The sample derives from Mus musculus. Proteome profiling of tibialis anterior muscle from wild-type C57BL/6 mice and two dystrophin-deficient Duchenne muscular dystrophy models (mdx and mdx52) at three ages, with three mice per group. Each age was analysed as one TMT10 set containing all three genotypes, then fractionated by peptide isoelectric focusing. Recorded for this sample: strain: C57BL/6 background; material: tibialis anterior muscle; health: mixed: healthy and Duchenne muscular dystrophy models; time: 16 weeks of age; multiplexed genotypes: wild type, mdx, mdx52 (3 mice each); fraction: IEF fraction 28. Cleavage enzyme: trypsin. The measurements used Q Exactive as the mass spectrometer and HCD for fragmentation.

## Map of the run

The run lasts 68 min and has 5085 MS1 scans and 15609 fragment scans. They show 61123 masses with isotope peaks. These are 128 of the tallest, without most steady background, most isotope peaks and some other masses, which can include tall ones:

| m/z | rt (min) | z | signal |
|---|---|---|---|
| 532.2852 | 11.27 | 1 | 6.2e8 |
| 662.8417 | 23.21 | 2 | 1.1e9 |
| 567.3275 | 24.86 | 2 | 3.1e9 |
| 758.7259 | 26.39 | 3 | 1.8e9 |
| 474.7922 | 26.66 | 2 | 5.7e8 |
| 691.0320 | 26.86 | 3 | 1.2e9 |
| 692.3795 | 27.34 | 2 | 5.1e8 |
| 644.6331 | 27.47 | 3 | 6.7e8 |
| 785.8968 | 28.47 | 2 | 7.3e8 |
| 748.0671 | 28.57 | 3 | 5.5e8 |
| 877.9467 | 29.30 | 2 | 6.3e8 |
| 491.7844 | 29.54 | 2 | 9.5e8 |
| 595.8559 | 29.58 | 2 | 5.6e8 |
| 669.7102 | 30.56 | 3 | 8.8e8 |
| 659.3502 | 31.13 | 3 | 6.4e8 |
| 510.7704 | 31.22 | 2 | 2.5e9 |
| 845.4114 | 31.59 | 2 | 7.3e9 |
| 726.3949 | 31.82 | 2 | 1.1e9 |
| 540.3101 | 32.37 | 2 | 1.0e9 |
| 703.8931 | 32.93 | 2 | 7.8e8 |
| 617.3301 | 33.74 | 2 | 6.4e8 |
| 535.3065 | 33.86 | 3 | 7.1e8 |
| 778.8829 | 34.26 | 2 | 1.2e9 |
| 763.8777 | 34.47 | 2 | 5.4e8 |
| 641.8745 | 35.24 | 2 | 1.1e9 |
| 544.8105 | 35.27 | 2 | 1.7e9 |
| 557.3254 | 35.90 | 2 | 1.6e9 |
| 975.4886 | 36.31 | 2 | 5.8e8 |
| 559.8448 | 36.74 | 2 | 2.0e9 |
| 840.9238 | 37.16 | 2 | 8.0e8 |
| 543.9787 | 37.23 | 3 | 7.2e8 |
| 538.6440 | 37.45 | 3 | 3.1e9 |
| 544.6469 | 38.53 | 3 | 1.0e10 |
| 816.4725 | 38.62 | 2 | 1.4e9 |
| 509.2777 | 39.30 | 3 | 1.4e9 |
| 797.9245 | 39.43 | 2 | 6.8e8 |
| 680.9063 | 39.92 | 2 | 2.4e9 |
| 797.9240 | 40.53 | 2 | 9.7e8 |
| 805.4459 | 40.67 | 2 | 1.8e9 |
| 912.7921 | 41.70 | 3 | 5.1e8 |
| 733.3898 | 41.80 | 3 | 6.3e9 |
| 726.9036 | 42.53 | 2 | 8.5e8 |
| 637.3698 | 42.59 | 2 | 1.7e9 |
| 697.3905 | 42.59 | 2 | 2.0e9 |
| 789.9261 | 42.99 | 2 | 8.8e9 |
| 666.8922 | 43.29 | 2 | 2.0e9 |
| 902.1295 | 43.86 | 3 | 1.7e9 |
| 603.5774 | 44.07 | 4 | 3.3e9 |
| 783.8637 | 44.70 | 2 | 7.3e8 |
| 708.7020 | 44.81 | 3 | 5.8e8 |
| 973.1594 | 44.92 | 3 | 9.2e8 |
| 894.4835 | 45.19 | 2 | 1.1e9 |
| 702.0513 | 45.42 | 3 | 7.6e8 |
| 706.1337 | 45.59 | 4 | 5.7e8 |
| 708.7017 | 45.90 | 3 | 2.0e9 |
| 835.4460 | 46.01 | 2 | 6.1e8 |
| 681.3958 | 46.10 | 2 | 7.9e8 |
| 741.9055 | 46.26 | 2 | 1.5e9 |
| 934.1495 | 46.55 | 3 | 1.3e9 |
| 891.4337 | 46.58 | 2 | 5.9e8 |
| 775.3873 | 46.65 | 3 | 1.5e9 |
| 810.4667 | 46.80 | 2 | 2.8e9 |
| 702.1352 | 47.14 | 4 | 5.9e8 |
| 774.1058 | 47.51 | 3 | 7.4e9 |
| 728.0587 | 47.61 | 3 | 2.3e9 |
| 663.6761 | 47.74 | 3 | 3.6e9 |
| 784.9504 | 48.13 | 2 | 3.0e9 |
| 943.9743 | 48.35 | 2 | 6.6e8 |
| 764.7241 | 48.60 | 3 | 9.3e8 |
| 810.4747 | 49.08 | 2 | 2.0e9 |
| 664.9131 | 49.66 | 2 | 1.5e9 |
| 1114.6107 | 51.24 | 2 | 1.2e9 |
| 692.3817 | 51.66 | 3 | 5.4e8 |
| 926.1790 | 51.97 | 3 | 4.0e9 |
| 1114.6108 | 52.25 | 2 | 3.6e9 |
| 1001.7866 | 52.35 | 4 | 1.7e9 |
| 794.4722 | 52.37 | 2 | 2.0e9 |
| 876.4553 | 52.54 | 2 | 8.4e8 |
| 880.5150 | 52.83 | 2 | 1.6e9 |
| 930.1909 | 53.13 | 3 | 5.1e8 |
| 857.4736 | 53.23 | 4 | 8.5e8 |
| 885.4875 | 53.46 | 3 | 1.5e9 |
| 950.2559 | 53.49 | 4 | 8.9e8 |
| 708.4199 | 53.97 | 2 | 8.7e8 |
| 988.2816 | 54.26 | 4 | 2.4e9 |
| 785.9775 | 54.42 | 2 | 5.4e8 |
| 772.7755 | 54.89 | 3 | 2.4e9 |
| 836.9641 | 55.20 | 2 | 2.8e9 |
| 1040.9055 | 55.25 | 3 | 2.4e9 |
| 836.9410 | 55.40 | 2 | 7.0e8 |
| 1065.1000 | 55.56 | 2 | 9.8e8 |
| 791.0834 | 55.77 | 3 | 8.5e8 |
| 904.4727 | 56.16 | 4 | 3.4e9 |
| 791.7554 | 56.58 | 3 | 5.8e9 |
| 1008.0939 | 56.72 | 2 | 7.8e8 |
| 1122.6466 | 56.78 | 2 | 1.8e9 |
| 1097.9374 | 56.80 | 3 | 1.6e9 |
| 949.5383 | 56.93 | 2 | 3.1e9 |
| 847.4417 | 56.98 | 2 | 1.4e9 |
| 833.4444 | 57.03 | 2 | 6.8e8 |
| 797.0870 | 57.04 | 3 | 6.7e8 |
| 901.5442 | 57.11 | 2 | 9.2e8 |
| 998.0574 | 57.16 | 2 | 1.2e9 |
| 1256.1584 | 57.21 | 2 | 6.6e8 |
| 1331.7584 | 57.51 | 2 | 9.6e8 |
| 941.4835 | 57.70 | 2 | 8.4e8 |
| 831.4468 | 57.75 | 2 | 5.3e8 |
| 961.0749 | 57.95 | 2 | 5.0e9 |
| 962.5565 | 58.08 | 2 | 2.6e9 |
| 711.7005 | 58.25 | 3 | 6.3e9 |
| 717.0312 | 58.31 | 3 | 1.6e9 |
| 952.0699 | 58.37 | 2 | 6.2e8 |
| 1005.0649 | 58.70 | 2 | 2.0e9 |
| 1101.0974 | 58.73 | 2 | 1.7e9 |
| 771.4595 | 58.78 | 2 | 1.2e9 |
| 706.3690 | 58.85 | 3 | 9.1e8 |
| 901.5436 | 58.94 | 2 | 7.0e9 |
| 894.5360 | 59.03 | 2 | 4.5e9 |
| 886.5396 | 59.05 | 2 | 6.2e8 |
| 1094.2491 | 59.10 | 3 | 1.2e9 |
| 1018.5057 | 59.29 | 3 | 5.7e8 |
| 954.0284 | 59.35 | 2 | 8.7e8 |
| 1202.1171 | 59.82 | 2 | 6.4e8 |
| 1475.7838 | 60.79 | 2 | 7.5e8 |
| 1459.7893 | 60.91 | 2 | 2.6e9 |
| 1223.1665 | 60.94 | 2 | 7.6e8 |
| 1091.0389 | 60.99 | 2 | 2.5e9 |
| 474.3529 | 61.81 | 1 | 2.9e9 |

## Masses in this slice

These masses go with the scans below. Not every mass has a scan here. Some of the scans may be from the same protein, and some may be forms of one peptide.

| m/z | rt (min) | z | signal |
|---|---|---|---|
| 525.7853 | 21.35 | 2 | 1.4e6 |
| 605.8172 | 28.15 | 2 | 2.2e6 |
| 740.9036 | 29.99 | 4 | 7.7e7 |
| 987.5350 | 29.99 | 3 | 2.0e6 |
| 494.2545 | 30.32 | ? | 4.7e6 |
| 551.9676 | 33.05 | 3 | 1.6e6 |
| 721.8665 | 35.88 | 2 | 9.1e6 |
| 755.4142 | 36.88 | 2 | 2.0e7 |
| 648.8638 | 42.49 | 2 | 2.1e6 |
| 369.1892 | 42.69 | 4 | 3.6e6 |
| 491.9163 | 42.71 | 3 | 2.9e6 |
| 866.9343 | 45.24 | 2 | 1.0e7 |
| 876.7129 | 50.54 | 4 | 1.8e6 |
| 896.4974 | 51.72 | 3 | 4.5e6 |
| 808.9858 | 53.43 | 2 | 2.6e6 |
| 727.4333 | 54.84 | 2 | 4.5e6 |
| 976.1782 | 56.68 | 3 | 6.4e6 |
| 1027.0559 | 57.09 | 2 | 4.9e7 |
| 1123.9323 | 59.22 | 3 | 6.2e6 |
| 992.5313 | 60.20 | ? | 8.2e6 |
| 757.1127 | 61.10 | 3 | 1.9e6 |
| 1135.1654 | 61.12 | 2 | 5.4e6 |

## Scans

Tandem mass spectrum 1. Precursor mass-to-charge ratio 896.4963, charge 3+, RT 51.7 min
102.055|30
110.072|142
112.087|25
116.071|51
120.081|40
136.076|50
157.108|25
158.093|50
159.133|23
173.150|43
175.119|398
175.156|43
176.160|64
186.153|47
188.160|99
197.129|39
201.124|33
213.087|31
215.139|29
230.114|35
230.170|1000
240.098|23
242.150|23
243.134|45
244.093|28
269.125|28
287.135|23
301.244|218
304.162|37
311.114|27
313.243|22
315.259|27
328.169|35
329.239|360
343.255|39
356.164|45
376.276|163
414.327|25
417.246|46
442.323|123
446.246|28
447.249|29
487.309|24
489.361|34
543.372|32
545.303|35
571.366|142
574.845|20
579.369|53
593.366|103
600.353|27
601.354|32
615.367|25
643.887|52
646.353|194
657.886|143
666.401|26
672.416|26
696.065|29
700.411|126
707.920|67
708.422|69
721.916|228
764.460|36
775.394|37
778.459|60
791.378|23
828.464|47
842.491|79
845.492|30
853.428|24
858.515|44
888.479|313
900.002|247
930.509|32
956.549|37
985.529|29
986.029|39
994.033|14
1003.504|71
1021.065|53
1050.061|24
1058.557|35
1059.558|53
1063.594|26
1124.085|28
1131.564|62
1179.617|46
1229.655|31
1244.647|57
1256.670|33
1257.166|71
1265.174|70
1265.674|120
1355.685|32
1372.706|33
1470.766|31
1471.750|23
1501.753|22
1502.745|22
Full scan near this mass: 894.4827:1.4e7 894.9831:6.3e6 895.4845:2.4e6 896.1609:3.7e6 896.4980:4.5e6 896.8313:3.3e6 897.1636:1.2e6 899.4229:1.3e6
Best match: [TMT6plex]-VIEEQK[TMT6plex]EQIQDLETQIER via the M+1 peak (99%)
From: A-kinase anchor protein 9 (Akap9, Q70FJ1)
Peak labels: 102.055 = immonium E | 112.087 = immonium R-NH3 | 157.108 = y1-H2O | 158.093 = y1-NH3 | 175.119 = y1 | 215.139 = int. IE-CO | 230.114 = int. TQ | 230.170 = intact tag | 242.150 = int. QI | 243.134 = int. IE | 244.093 = int. QD | 287.135 = y2-NH3 | 301.244 = a1 | 304.162 = y2 | 329.239 = b1 | 414.327 = a2 | 417.246 = y3 | 442.323 = b2 | 487.309 = int. K[TMT6plex]E | 543.372 = a3 | 545.303 = y4 | 571.366 = b3 | 593.366 = b6^2 | 615.367 = int. EQK[TMT6plex] | 646.353 = y5 | 657.886 = b7^2 | 672.416 = a4 | 700.411 = b4 | 721.916 = b8^2 | 775.394 = y6 | 778.459 = b9^2 | 828.464 = b5 | 842.491 = b10^2 | 888.479 = y7 | 900.002 = b11^2 | 956.549 = b12^2 | 985.529 = y14-NH3^2 | 986.029 = y14-NH3^2 isotope | 994.033 = y14^2 | 1003.504 = y8 | 1021.065 = b13^2 | 1058.557 = y15^2 | 1131.564 = y9 | 1179.617 = y17^2 | 1244.647 = y10 | 1355.685 = y11-NH3 | 1372.706 = y11 | 1501.753 = y12 | 1502.745 = y12 isotope

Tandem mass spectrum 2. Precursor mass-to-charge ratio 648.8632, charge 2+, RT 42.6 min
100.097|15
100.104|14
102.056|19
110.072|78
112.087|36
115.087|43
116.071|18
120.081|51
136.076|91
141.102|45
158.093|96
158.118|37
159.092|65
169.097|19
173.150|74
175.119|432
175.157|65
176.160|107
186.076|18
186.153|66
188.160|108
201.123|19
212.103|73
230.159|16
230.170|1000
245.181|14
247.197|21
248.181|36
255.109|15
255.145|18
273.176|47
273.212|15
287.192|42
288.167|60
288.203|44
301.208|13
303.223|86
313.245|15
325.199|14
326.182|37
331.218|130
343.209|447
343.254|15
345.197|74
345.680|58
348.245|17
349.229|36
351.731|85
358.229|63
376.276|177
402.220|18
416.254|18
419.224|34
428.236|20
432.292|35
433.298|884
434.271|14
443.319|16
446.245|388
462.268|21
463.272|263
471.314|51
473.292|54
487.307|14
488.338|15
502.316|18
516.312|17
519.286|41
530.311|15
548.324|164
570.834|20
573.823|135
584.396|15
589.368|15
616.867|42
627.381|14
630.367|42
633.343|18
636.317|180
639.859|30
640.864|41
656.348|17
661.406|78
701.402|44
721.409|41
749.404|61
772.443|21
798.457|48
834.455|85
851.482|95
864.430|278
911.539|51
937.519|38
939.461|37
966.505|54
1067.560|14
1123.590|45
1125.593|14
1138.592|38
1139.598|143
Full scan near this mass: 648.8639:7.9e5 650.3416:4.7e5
Best match: [TMT6plex]-TDW[Trp->Kynurenin]LDGK[TMT6plex] (90%)
From: Peptidyl-prolyl cis-trans isomerase F, mitochondrial (Ppif, Q99KR7) (or a close relative)
Peak labels: 159.092 = immonium W | 230.170 = intact tag | 303.223 = a1 | 331.218 = b1 | 376.276 = y1 | 428.236 = b2-H2O | 433.298 = y2 | 446.245 = b2 | 530.311 = y3-H2O | 548.324 = y3 | 636.317 = b3 | 639.859 = p-H2O^2 | 661.406 = y4 | 721.409 = a4 | 749.404 = b4 | 834.455 = y5-NH3 | 851.482 = y5 | 864.430 = b5 | 966.505 = y6

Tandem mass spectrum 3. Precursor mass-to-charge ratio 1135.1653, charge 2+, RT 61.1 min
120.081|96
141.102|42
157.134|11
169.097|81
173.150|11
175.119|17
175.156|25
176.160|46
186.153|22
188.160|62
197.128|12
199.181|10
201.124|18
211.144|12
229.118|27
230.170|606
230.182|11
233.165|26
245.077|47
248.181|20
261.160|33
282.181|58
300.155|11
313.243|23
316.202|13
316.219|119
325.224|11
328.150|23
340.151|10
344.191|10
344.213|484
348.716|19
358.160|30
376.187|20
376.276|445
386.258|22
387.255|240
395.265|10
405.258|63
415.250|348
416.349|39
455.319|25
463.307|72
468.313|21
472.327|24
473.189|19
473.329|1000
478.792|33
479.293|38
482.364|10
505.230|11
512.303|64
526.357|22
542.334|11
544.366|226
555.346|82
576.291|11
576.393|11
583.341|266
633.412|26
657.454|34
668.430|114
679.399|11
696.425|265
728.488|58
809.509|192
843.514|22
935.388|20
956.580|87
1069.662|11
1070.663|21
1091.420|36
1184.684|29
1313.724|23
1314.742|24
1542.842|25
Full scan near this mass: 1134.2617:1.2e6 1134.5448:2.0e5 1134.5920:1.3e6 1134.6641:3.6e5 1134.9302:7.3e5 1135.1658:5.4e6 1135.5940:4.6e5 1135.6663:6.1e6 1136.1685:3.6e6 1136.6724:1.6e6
Best match: [TMT6plex]-NAPAIIFIDELDAIAPK[TMT6plex] (99%)
From: Transitional endoplasmic reticulum ATPase (Vcp, Q01853)
Peak labels: 120.081 = immonium F | 141.102 = int. AP-CO | 169.097 = int. AP | 201.124 = int. ID-CO | 229.118 = int. ID | 230.170 = intact tag | 233.165 = int. IF-CO | 245.077 = int. DE | 261.160 = int. IF | 282.181 = int. PAI | 300.155 = int. LDA | 316.219 = a1 | 340.151 = int. IDE-H2O | 344.213 = b1 | 358.160 = int. IDE | 376.187 = int. FID | 376.276 = y1 | 387.255 = a2 | 395.265 = int. PAII | 415.250 = b2 | 455.319 = y2-H2O | 473.189 = int. DELD | 473.329 = y2 | 505.230 = int. FIDE | 512.303 = b3 | 526.357 = y3-H2O | 542.334 = int. PAIIF | 544.366 = y3 | 555.346 = a4 | 583.341 = b4 | 657.454 = y4 | 668.430 = a5 | 679.399 = b5-NH3 | 696.425 = b5 | 728.488 = y5 | 809.509 = b6 | 843.514 = y6 | 956.580 = b7 | 1069.662 = b8 | 1184.684 = b9 | 1313.724 = b10

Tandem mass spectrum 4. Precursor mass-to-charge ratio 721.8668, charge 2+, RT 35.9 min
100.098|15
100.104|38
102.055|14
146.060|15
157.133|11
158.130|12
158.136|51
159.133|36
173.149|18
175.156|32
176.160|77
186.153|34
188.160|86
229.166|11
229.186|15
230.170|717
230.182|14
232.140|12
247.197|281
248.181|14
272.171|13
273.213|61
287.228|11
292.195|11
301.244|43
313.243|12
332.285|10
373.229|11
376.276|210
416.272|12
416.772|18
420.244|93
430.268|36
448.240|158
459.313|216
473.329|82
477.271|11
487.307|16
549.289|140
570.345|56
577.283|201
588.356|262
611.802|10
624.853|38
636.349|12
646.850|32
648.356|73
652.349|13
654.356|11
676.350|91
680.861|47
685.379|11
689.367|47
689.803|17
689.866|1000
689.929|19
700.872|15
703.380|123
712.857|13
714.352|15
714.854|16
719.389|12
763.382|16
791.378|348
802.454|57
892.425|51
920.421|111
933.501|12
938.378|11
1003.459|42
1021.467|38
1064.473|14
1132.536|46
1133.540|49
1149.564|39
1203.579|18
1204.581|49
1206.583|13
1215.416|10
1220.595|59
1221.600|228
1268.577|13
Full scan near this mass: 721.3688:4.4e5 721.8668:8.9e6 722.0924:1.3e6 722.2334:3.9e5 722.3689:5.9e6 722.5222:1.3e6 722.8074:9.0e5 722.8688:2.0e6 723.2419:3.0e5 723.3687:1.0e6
Best match: [TMT6plex]-W[Dioxidation]EVDEM[Oxidation]K[TMT6plex] (90%)
From: Calnexin (Canx, P35564)
Peak labels: 102.055 = immonium E | 230.170 = intact tag | 376.276 = y1 | 420.244 = a1 | 448.240 = b1 | 459.313 = y2-CH4SO | 549.289 = a2 | 577.283 = b2 | 588.356 = y3-CH4SO | 648.356 = a3 | 652.349 = y3 | 676.350 = b3 | 689.866 = p-CH4SO^2 | 703.380 = y4-CH4SO | 712.857 = p-H2O^2 | 763.382 = a4 | 791.378 = b4 | 802.454 = y5-CH4SO | 892.425 = a5 | 920.421 = b5 | 1003.459 = b6-CH4SO

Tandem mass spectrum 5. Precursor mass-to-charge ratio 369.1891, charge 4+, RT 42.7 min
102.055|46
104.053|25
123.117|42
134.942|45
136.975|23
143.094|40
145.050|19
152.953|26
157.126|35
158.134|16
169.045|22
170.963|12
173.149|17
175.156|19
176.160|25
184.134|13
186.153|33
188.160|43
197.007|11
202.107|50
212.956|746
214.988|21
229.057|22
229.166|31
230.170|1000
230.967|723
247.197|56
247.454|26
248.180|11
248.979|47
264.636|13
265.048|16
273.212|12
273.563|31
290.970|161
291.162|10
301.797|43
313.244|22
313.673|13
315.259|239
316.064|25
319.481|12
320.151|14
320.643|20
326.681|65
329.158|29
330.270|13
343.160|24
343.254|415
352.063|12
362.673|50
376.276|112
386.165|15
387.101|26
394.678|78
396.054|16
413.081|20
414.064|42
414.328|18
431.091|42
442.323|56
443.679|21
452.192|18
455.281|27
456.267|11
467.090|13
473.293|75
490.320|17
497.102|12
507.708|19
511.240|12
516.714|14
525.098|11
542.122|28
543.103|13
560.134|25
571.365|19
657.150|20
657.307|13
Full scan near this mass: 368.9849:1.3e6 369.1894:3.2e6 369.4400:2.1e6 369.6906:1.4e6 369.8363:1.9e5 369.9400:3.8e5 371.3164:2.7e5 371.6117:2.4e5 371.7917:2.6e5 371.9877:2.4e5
Best match: [TMT6plex]-LVEDMENK[TMT6plex] + a calcium ion in place of two protons (+37.947 Da) (site open) (90%)
From: F-actin-capping protein subunit beta (Capzb, P47757)
Peak labels: 102.055 = immonium E | 104.053 = immonium M | 230.170 = intact tag | 315.259 = a1 | 320.151 = y3-H2O^2 | 320.643 = y3-NH3^2 | 329.158 = y3^2 | 343.254 = b1 | 376.276 = y1 | 386.165 = y4-NH3^2 | 394.678 = y4^2 | 396.054 = int. DME[Cation:Ca]-H2O | 413.081 = int. ME[Cation:Ca]N | 414.064 = int. DME[Cation:Ca] | 414.328 = a2 | 442.323 = b2 | 443.679 = y5-NH3^2 | 452.192 = y5^2 | 473.293 = y2-NH3 | 490.320 = y2 | 507.708 = y6-H2O^2 | 516.714 = y6^2 | 543.103 = int. EDME[Cation:Ca] | 571.365 = b3 | 657.307 = y3

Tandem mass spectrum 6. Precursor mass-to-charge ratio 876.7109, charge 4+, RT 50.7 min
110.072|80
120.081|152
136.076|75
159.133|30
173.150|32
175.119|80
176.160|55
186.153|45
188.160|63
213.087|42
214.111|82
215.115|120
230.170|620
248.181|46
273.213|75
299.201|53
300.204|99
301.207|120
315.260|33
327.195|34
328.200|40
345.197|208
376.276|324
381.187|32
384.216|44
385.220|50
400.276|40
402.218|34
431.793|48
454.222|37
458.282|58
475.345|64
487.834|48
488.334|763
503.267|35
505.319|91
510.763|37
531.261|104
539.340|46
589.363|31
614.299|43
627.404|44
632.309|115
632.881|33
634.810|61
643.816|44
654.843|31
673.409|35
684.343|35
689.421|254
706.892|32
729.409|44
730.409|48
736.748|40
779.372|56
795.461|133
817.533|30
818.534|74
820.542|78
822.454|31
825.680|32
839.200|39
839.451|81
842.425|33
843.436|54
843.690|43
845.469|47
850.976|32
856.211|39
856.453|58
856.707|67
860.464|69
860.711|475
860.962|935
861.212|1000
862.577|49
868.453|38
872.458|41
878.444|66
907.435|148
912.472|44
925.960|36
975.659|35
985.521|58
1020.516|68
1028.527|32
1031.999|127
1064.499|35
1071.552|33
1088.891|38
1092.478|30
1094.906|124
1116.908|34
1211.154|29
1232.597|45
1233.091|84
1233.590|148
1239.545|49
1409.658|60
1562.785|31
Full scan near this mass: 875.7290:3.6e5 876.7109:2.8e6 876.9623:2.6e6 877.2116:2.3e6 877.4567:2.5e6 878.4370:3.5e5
Best match: [TMT6plex]-DGETFQLM[Oxidation]ELYGREPDLSSDIK[TMT6plex]EK[TMT6plex] (99%)
From: Major urinary protein 20 (Mup20, Q5FW60)
Peak labels: 120.081 = immonium F | 136.076 = immonium Y | 230.170 = intact tag | 345.197 = b1 | 376.276 = y1 | 402.218 = b2 | 431.793 = y3^2 | 488.334 = y4^2 | 503.267 = a3 | 505.319 = y2 | 531.261 = b3 | 589.363 = y6^2 | 614.299 = b4-H2O | 632.309 = b4 | 632.881 = y7^2 | 673.409 = int. SDIK[TMT6plex] | 689.421 = y8^2 | 736.748 = y15^3 | 779.372 = b5 | 795.461 = y10^2 | 850.976 = y11-H2O^2 | 860.711 = p-CH4SO^4 | 860.962 = p-CH4SO^4 isotope | 861.212 = p-CH4SO^4 2nd isotope | 862.577 = y3 | 872.458 = p-NH3^4 | 907.435 = b6 | 975.659 = y4 | 1020.516 = b7 | 1232.597 = b9-CH4SO

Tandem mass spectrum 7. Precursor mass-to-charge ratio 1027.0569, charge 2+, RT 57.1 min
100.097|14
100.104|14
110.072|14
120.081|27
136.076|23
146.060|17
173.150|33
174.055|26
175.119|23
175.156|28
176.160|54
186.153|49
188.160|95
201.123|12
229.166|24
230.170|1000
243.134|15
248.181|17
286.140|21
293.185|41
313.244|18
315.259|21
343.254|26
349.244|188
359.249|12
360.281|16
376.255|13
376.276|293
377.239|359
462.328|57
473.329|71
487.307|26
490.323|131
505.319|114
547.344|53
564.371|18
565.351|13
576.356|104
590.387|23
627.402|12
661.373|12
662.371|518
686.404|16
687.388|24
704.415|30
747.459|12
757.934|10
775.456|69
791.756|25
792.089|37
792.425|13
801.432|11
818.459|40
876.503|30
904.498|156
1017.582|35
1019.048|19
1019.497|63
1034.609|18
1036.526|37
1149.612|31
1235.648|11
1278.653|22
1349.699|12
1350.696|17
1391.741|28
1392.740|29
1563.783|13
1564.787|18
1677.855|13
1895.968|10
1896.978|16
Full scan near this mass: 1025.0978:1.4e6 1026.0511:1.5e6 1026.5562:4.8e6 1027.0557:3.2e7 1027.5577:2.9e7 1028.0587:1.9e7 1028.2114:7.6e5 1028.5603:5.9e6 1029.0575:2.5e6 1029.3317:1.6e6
Best match: [TMT6plex]-FLGDIEIW[Dioxidation]NQAEK[TMT6plex] (90%)
From: Threonine--tRNA ligase 1, cytoplasmic (Tars1, Q9D0R2)
Peak labels: 120.081 = immonium F | 230.170 = intact tag | 243.134 = int. IE | 286.140 = int. LGD | 349.244 = a1 | 359.249 = y1-NH3 | 376.276 = y1 | 377.239 = b1 | 462.328 = a2 | 487.307 = y2-H2O | 490.323 = b2 | 505.319 = y2 | 547.344 = b3 | 576.356 = y3 | 662.371 = b4 | 686.404 = y4-H2O | 687.388 = y4-NH3 | 704.415 = y4 | 747.459 = a5 | 775.456 = b5 | 801.432 = y5-NH3 | 818.459 = y5 | 876.503 = a6 | 904.498 = b6 | 1017.582 = b7 | 1019.497 = y6-NH3 | 1036.526 = y6 | 1149.612 = y7 | 1235.648 = b8 | 1278.653 = y8 | 1349.699 = b9 | 1350.696 = b9 isotope | 1391.741 = y9 | 1392.740 = y9 isotope | 1563.783 = y11 | 1564.787 = y11 isotope

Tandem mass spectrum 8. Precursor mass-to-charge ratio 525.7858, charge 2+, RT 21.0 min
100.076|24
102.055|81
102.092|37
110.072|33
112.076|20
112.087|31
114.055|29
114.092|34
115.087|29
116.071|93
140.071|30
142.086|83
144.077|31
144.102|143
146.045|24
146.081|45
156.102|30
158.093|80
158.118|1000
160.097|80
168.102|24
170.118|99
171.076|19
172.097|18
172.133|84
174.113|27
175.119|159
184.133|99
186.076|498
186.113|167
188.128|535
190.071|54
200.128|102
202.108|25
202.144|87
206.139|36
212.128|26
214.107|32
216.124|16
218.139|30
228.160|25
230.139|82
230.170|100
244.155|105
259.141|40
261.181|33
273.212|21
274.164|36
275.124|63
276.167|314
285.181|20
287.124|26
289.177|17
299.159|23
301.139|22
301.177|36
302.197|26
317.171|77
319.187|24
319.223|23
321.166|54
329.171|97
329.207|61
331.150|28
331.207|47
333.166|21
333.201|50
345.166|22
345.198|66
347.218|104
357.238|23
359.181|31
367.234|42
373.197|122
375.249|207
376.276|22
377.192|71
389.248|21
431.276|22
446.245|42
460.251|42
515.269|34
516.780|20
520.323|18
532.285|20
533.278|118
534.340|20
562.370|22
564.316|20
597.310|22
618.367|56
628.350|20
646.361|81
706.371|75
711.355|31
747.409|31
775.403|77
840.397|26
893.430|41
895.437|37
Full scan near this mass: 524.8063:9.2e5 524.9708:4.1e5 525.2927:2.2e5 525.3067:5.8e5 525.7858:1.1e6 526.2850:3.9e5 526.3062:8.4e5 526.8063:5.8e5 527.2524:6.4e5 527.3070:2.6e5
Best match: [TMT6plex]-DTSLETR (70%); anything else (30%)
From: Bifunctional purine biosynthesis protein ATIC (Atic, Q9CWJ9), if the peptide is right
Peak labels: 102.055 = immonium E | 112.087 = immonium R-NH3 | 158.093 = y1-NH3 | 175.119 = y1 | 230.170 = intact tag | 259.141 = y2-NH3 | 276.167 = y2 | 345.198 = b1 | 446.245 = b2 | 515.269 = b3-H2O | 516.780 = p-H2O^2 | 533.278 = b3 | 618.367 = a4 | 628.350 = b4-H2O | 646.361 = b4 | 706.371 = y6 | 747.409 = a5 | 775.403 = b5

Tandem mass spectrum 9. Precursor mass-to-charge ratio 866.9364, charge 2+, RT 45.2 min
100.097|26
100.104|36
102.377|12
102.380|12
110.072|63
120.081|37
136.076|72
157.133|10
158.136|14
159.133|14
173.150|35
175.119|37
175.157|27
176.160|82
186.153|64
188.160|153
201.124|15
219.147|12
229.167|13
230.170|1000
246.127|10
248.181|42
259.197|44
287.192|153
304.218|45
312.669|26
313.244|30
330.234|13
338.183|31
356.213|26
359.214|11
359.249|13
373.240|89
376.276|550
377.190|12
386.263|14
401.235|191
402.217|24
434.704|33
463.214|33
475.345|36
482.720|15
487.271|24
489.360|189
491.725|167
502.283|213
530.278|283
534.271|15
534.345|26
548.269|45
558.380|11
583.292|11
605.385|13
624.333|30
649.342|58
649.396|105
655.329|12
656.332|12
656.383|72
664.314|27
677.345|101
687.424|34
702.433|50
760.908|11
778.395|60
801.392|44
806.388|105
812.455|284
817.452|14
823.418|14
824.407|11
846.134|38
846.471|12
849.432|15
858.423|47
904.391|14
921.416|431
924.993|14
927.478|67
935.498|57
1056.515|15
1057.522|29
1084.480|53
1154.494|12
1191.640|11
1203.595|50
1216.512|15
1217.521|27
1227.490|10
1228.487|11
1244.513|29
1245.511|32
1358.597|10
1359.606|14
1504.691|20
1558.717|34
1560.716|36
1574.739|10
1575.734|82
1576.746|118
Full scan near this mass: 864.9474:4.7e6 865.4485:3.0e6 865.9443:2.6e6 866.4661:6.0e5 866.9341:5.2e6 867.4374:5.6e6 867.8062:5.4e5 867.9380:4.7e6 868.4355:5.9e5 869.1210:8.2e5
Best match: [TMT6plex]-GNEFEDYC[Carbamidomethyl]LK[TMT6plex] (99%)
From: Probable ATP-dependent RNA helicase DDX6 (Ddx6, P54823)
Peak labels: 120.081 = immonium F | 136.076 = immonium Y | 230.170 = intact tag | 259.197 = a1 | 287.192 = b1 | 359.249 = y1-NH3 | 373.240 = a2 | 376.276 = y1 | 401.235 = b2 | 489.360 = y2 | 502.283 = a3 | 530.278 = b3 | 649.396 = y3 | 677.345 = b4 | 778.395 = a5 | 806.388 = b5 | 812.455 = y4 | 858.423 = p-NH3^2 | 904.391 = b6-NH3 | 921.416 = b6 | 927.478 = y5 | 1056.515 = y6 | 1084.480 = b7 | 1203.595 = y7 | 1216.512 = a8 | 1227.490 = b8-NH3 | 1228.487 = b8-NH3 isotope | 1244.513 = b8 | 1245.511 = b8 isotope

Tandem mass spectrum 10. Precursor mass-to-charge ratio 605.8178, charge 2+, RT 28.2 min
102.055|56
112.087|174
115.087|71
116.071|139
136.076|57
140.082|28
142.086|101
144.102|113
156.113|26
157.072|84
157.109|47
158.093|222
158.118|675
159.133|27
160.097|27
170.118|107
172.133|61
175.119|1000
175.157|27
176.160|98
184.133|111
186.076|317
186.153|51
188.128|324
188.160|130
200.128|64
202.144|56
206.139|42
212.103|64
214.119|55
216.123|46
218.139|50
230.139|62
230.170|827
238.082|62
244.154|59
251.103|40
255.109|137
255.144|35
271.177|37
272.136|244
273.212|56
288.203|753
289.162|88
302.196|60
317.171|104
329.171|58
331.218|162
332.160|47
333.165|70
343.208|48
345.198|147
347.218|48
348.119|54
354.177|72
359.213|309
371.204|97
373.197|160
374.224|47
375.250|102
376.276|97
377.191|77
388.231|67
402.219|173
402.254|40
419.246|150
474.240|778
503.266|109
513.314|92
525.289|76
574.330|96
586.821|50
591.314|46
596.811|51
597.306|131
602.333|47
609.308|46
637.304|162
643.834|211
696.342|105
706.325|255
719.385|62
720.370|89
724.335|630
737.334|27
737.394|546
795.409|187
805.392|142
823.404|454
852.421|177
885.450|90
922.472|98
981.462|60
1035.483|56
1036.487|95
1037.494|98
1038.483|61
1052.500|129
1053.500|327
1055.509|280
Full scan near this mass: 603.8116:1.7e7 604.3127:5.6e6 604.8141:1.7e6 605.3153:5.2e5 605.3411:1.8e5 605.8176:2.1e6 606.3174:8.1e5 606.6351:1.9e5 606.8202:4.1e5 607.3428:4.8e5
Best match: [TMT6plex]-EDYSVVNR (99%)
From: E3 ubiquitin-protein ligase MYCBP2 (Mycbp2, Q7TPH6)
Peak labels: 102.055 = immonium E | 112.087 = immonium R-NH3 | 136.076 = immonium Y | 157.109 = y1-H2O | 158.093 = y1-NH3 | 175.119 = y1 | 214.119 = int. VN | 230.170 = intact tag | 244.154 = y4^2 | 251.103 = int. YS | 272.136 = y2-NH3 | 289.162 = y2 | 331.218 = a1 | 359.213 = b1 | 371.204 = y3-NH3 | 388.231 = y3 | 474.240 = b2 | 574.330 = y5 | 596.811 = p-H2O^2 | 597.306 = p-NH3^2 | 609.308 = a3 | 637.304 = b3 | 696.342 = a4 | 706.325 = b4-H2O | 719.385 = y6-H2O | 720.370 = y6-NH3 | 724.335 = b4 | 737.394 = y6 | 795.409 = a5 | 805.392 = b5-H2O | 823.404 = b5 | 852.421 = y7 | 922.472 = b6

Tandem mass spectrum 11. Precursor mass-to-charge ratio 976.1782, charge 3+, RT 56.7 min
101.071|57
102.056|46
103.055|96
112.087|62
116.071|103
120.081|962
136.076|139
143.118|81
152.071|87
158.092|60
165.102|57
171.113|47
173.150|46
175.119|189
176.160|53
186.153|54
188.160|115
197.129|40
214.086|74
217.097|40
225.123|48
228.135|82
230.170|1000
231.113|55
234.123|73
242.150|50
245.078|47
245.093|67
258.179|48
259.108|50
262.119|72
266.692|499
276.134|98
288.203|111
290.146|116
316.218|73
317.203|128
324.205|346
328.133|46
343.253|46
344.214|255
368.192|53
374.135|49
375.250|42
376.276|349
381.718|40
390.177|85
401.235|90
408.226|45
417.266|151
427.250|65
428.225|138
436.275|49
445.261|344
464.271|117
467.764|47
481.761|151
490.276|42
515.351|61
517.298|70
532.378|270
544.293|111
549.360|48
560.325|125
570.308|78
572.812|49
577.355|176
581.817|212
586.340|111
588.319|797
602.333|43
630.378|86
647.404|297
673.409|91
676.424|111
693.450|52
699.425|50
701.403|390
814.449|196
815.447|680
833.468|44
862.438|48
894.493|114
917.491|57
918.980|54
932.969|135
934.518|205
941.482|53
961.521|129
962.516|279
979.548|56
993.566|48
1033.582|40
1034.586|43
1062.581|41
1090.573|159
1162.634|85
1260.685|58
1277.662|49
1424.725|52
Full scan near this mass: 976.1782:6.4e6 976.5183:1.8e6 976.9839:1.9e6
Best match: [TMT6plex]-NTE[Methyl]INFQLGIEFDEVTADDRK[TMT6plex] (90%)
From: Fatty acid-binding protein, heart (Fabp3, P11404)
Peak labels: 101.071 = immonium Q | 102.056 = immonium E | 112.087 = immonium R-NH3 | 120.081 = immonium F | 143.118 = int. LG-CO | 171.113 = int. LG | 228.135 = int. IN | 230.170 = intact tag | 234.123 = int. NF-CO | 242.150 = int. QL | 245.078 = int. DE | 258.179 = y2-NH3^2 | 262.119 = int. NF | 266.692 = y2^2 | 276.134 = int. FQ | 316.218 = a1 | 324.205 = y3^2 | 344.214 = b1 | 376.276 = y1 | 381.718 = y4^2 | 390.177 = int. NFQ | 417.266 = a2 | 427.250 = b2-H2O | 445.261 = b2 | 467.764 = y6^2 | 515.351 = y2-NH3 | 517.298 = y7^2 | 532.378 = y2 | 560.325 = a3 | 570.308 = b3-H2O | 572.812 = y8-H2O^2 | 581.817 = y8^2 | 588.319 = b3 | 630.378 = y3-NH3 | 647.404 = y3 | 673.409 = a4 | 701.403 = b4 | 815.447 = b5 | 833.468 = y5 | 862.438 = y13^2 | 917.491 = y6-NH3 | 918.980 = y14^2 | 934.518 = y6 | 962.516 = b6 | 1033.582 = y7 | 1034.586 = y7 isotope | 1062.581 = a7 | 1090.573 = b7 | 1162.634 = y8 | 1260.685 = b9 | 1277.662 = y9 | 1424.725 = y10

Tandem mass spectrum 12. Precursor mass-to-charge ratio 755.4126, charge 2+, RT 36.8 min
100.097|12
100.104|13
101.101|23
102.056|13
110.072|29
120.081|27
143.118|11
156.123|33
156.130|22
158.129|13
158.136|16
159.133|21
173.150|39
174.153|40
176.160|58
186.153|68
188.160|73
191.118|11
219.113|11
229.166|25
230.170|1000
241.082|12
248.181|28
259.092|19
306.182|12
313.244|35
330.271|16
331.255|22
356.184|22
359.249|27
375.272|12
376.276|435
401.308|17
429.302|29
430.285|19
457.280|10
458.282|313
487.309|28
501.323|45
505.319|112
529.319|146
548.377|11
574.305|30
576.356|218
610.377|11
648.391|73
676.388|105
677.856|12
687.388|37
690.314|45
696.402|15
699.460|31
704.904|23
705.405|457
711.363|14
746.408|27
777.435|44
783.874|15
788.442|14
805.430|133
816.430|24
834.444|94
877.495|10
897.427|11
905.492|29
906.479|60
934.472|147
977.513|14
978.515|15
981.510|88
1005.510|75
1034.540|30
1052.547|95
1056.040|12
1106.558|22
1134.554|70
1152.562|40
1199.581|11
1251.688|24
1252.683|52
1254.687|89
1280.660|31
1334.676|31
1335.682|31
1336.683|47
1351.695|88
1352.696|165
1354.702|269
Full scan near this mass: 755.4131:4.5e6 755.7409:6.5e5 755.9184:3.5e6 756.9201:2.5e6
Best match: [TMT6plex]-K[Succinyl]AFEEAEK[TMT6plex] (90%)
From: Transitional endoplasmic reticulum ATPase (Vcp, Q01853)
Peak labels: 102.056 = immonium E | 120.081 = immonium F | 191.118 = int. AF-CO | 219.113 = int. AF | 230.170 = intact tag | 241.082 = int. EE-H2O | 259.092 = int. EE | 359.249 = y1-NH3 | 376.276 = y1 | 430.285 = a1 | 458.282 = b1 | 487.309 = y2-H2O | 501.323 = a2 | 505.319 = y2 | 529.319 = b2 | 576.356 = y3 | 648.391 = a3 | 676.388 = b3 | 687.388 = y4-H2O | 705.405 = y4 | 746.408 = p-H2O^2 | 777.435 = a4 | 805.430 = b4 | 816.430 = y5-H2O | 834.444 = y5 | 906.479 = a5 | 934.472 = b5 | 977.513 = a6 | 978.515 = a6 isotope | 981.510 = y6 | 1005.510 = b6 | 1034.540 = y7-H2O | 1052.547 = y7 | 1106.558 = a7 | 1134.554 = b7

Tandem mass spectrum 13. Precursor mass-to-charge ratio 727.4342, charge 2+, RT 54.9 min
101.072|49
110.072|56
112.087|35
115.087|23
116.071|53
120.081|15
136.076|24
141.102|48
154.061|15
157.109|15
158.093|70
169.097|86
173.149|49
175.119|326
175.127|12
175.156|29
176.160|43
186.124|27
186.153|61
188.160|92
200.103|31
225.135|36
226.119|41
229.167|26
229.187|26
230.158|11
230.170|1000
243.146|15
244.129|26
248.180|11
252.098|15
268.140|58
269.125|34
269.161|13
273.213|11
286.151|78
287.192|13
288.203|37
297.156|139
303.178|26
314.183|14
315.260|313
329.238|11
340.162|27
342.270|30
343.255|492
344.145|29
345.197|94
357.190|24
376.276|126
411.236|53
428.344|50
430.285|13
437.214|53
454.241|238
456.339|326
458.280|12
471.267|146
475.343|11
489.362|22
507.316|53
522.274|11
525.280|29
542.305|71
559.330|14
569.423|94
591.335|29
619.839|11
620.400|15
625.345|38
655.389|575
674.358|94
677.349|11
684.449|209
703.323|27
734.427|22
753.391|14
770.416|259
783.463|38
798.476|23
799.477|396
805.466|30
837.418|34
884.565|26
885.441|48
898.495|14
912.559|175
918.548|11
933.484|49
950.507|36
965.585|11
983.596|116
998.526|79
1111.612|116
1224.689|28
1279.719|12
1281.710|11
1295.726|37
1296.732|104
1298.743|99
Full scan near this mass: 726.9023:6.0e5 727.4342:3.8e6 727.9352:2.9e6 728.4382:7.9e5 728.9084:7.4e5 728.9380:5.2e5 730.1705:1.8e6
Best match: [TMT6plex]-LLLDDLAPAQR (99%)
From: rRNA methyltransferase 1, mitochondrial (Mrm1, Q99J25)
Peak labels: 101.072 = immonium Q | 112.087 = immonium R-NH3 | 141.102 = int. AP-CO | 157.109 = y1-H2O | 158.093 = y1-NH3 | 169.097 = int. AP | 175.119 = y1 | 200.103 = int. AQ | 230.170 = intact tag | 286.151 = y2-NH3 | 297.156 = int. PAQ | 303.178 = y2 | 315.260 = a1 | 343.255 = b1 | 344.145 = int. LDD | 357.190 = y3-NH3 | 428.344 = a2 | 454.241 = y4-NH3 | 456.339 = b2 | 471.267 = y4 | 525.280 = y5-NH3 | 542.305 = y5 | 569.423 = b3 | 655.389 = y6 | 684.449 = b4 | 753.391 = y7-NH3 | 770.416 = y7 | 799.477 = b5 | 884.565 = a6 | 885.441 = y8 | 912.559 = b6 | 965.585 = b7-H2O | 983.596 = b7 | 998.526 = y9 | 1111.612 = y10

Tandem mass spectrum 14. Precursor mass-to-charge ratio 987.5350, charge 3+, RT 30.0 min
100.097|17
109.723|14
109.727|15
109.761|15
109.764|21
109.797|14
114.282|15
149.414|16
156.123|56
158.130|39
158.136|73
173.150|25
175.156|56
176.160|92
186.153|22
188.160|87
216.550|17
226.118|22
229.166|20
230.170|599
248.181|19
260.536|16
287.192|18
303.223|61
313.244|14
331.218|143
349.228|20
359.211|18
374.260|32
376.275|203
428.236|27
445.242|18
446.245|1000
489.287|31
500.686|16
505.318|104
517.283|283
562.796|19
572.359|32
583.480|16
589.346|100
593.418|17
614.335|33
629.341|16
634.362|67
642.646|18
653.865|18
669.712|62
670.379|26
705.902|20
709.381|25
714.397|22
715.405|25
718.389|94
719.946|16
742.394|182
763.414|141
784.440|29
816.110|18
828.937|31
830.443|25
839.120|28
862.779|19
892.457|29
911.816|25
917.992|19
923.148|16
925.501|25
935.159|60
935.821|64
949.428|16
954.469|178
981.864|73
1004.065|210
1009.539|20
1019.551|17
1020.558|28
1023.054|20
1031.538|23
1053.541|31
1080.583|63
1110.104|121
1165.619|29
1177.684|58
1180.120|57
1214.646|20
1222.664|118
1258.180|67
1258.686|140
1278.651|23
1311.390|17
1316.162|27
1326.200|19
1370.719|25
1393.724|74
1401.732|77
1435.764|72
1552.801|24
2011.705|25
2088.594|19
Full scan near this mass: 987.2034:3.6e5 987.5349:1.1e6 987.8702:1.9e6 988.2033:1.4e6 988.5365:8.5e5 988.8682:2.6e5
Best match: [TMT6plex]-TDAPQPDVK[TMT6plex]DEEGK[TMT6plex]EEEK[TMT6plex] (99%)
From: Calnexin (Canx, P35564)
Peak labels: 226.118 = int. PQ | 230.170 = intact tag | 303.223 = a1 | 331.218 = b1 | 376.275 = y1 | 428.236 = b2-H2O | 446.245 = b2 | 489.287 = a3 | 505.318 = y2 | 517.283 = b3 | 572.359 = int. DVK[TMT6plex] | 589.346 = y6^2 | 614.335 = b4 | 634.362 = y3 | 653.865 = y7^2 | 705.902 = b9^2 | 709.381 = y8-H2O^2 | 714.397 = a5 | 718.389 = y8^2 | 742.394 = b5 | 784.440 = int. PDVK[TMT6plex]D | 839.120 = y16^3 | 892.457 = b12^2 | 954.469 = b7 | 981.864 = p-NH3^3 | 1004.065 = y11^2 | 1053.541 = b8 | 1110.104 = y13^2 | 1165.619 = y14-NH3^2 | 1177.684 = y6 | 1222.664 = y15^2 | 1258.180 = y16^2 | 1258.686 = y16^2 isotope | 1435.764 = y8

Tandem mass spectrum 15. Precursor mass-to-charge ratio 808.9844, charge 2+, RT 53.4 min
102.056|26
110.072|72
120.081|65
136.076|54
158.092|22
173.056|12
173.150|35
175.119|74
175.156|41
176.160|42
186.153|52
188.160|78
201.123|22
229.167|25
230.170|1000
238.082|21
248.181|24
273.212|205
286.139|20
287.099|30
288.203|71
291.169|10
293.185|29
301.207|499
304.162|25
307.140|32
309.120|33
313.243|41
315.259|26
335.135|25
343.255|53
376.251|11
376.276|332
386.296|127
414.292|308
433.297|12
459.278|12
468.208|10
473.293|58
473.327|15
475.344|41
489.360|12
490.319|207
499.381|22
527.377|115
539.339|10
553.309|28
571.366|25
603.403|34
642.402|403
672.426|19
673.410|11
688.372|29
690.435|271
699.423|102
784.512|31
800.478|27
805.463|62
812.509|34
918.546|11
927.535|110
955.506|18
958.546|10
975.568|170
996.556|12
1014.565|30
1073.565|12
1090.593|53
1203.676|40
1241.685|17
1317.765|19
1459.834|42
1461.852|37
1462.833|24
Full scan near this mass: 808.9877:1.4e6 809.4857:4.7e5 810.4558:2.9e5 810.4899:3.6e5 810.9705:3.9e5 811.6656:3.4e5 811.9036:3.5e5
Best match: [TMT6plex]-AILN[Deamidated]GIDSINK[TMT6plex] (99%)
From: Structural maintenance of chromosomes protein 3 (Smc3, Q9CW03)
Peak labels: 173.056 = int. N[Deamidated]G | 201.123 = int. SI | 230.170 = intact tag | 273.212 = a1 | 286.139 = int. LN[Deamidated]G | 301.207 = b1 | 376.276 = y1 | 386.296 = a2 | 414.292 = b2 | 473.293 = y2-NH3 | 490.319 = y2 | 499.381 = a3 | 527.377 = b3 | 603.403 = y3 | 642.402 = b4 | 672.426 = y4-H2O | 673.410 = y4-NH3 | 690.435 = y4 | 699.423 = b5 | 784.512 = a6 | 800.478 = p-NH3^2 | 805.463 = y5 | 812.509 = b6 | 918.546 = y6 | 927.535 = b7 | 958.546 = y7-NH3 | 975.568 = y7 | 996.556 = b8-H2O | 1014.565 = b8 | 1073.565 = y8-NH3 | 1090.593 = y8 | 1203.676 = y9 | 1241.685 = b10

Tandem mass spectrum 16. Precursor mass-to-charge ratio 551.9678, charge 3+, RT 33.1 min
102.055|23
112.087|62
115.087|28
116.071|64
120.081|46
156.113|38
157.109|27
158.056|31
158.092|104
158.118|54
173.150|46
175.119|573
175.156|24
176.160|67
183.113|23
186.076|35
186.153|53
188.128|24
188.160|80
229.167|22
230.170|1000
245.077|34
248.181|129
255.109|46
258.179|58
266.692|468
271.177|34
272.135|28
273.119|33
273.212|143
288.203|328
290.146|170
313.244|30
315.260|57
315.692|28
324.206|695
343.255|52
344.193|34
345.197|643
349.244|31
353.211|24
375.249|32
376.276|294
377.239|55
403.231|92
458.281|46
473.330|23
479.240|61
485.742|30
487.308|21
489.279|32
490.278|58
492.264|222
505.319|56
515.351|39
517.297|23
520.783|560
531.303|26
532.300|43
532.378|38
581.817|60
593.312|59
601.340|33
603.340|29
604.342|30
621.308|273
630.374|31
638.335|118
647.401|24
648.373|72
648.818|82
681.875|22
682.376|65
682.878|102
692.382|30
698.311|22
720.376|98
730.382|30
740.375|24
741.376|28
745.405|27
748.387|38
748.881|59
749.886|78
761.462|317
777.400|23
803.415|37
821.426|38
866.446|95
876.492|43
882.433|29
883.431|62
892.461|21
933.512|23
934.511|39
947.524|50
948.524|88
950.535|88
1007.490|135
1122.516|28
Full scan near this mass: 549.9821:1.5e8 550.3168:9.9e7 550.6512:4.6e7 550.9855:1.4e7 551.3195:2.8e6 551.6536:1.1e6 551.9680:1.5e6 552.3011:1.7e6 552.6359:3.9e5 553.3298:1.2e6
Relative to scan 11, the neutral mass is about 1272.63 Da lighter. Shared peaks include scan 11's y1, y2, y2^2, y3, y3^2, y6, y7^2 and y8^2.
Best match: [TMT6plex]-FDEVTADDRK[TMT6plex] (99%)
From: Fatty acid-binding protein, heart (Fabp3, P11404)
Peak labels: 102.055 = immonium E | 112.087 = immonium R-NH3 | 120.081 = immonium F | 230.170 = intact tag | 258.179 = y2-NH3^2 | 266.692 = y2^2 | 315.692 = y3-NH3^2 | 324.206 = y3^2 | 345.197 = y7^3 | 349.244 = a1 | 376.276 = y1 | 377.239 = b1 | 492.264 = b2 | 515.351 = y2-NH3 | 517.297 = y7^2 | 532.378 = y2 | 581.817 = y8^2 | 593.312 = a3 | 621.308 = b3 | 630.374 = y3-NH3 | 647.401 = y3 | 692.382 = a4 | 720.376 = b4 | 745.405 = y4-NH3 | 803.415 = b5-H2O | 821.426 = b5 | 892.461 = b6 | 934.511 = y6 | 1007.490 = b7 | 1122.516 = b8

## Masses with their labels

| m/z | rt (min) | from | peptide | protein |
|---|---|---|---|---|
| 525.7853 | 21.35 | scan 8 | [TMT6plex]-DTSLETR (uncertain) | Atic, if the peptide is right |
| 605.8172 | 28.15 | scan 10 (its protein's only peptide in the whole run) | [TMT6plex]-EDYSVVNR | Mycbp2 (rests on one peptide) |
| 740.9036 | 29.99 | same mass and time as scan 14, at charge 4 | [TMT6plex]-TDAPQPDVK[TMT6plex]DEEGK[TMT6plex]EEEK[TMT6plex] | Canx |
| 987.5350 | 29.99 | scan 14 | [TMT6plex]-TDAPQPDVK[TMT6plex]DEEGK[TMT6plex]EEEK[TMT6plex] | Canx |
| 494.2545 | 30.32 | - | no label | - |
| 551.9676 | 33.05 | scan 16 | [TMT6plex]-FDEVTADDRK[TMT6plex] | Fabp3 |
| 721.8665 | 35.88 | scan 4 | [TMT6plex]-W[Dioxidation]EVDEM[Oxidation]K[TMT6plex] | Canx |
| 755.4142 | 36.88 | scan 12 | [TMT6plex]-K[Succinyl]AFEEAEK[TMT6plex] | Vcp |
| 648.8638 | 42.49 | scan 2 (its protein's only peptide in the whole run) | [TMT6plex]-TDW[Trp->Kynurenin]LDGK[TMT6plex] | Ppif (or a close relative) (rests on one peptide) |
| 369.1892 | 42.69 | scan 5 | [TMT6plex]-LVEDMENK[TMT6plex] with a calcium ion in place of two protons (+37.947 Da) (unlocalised) | Capzb |
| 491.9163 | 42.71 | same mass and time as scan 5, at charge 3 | [TMT6plex]-LVEDMENK[TMT6plex] with a calcium ion in place of two protons (+37.947 Da); the site is not settled | Capzb |
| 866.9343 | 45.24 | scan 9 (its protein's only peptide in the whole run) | [TMT6plex]-GNEFEDYC[Carbamidomethyl]LK[TMT6plex] | Ddx6 (rests on one peptide) |
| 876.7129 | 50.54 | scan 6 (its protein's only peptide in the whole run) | [TMT6plex]-DGETFQLM[Oxidation]ELYGREPDLSSDIK[TMT6plex]EK[TMT6plex] | Mup20 (rests on one peptide) |
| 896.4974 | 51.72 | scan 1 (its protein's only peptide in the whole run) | [TMT6plex]-VIEEQK[TMT6plex]EQIQDLETQIER via the M+1 peak | Akap9 (rests on one peptide) |
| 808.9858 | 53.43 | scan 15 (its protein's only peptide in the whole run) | [TMT6plex]-AILN[Deamidated]GIDSINK[TMT6plex] | Smc3 (rests on one peptide) |
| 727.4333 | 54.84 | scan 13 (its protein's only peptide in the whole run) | [TMT6plex]-LLLDDLAPAQR | Mrm1 (rests on one peptide) |
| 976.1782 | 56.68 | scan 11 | [TMT6plex]-NTE[Methyl]INFQLGIEFDEVTADDRK[TMT6plex] | Fabp3 |
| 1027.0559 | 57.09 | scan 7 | [TMT6plex]-FLGDIEIW[Dioxidation]NQAEK[TMT6plex] | Tars1 |
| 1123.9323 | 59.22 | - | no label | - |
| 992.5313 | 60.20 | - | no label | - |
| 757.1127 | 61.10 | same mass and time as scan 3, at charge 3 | [TMT6plex]-NAPAIIFIDELDAIAPK[TMT6plex] | Vcp |
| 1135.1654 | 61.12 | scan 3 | [TMT6plex]-NAPAIIFIDELDAIAPK[TMT6plex] | Vcp |

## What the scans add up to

- Scans 3 and 12: 2 peptides of Transitional endoplasmic reticulum ATPase (Vcp, Q01853). These scans cover residues 288-312 of its 806 residues.
- Scans 4 and 14: 2 peptides of Calnexin (Canx, P35564). These scans cover residues 105-111 and 518-535 of its 591 residues.
- Scans 11 and 16: 2 peptides of Fatty acid-binding protein, heart (Fabp3, P11404). These scans cover residues 60-80 of its 133 residues.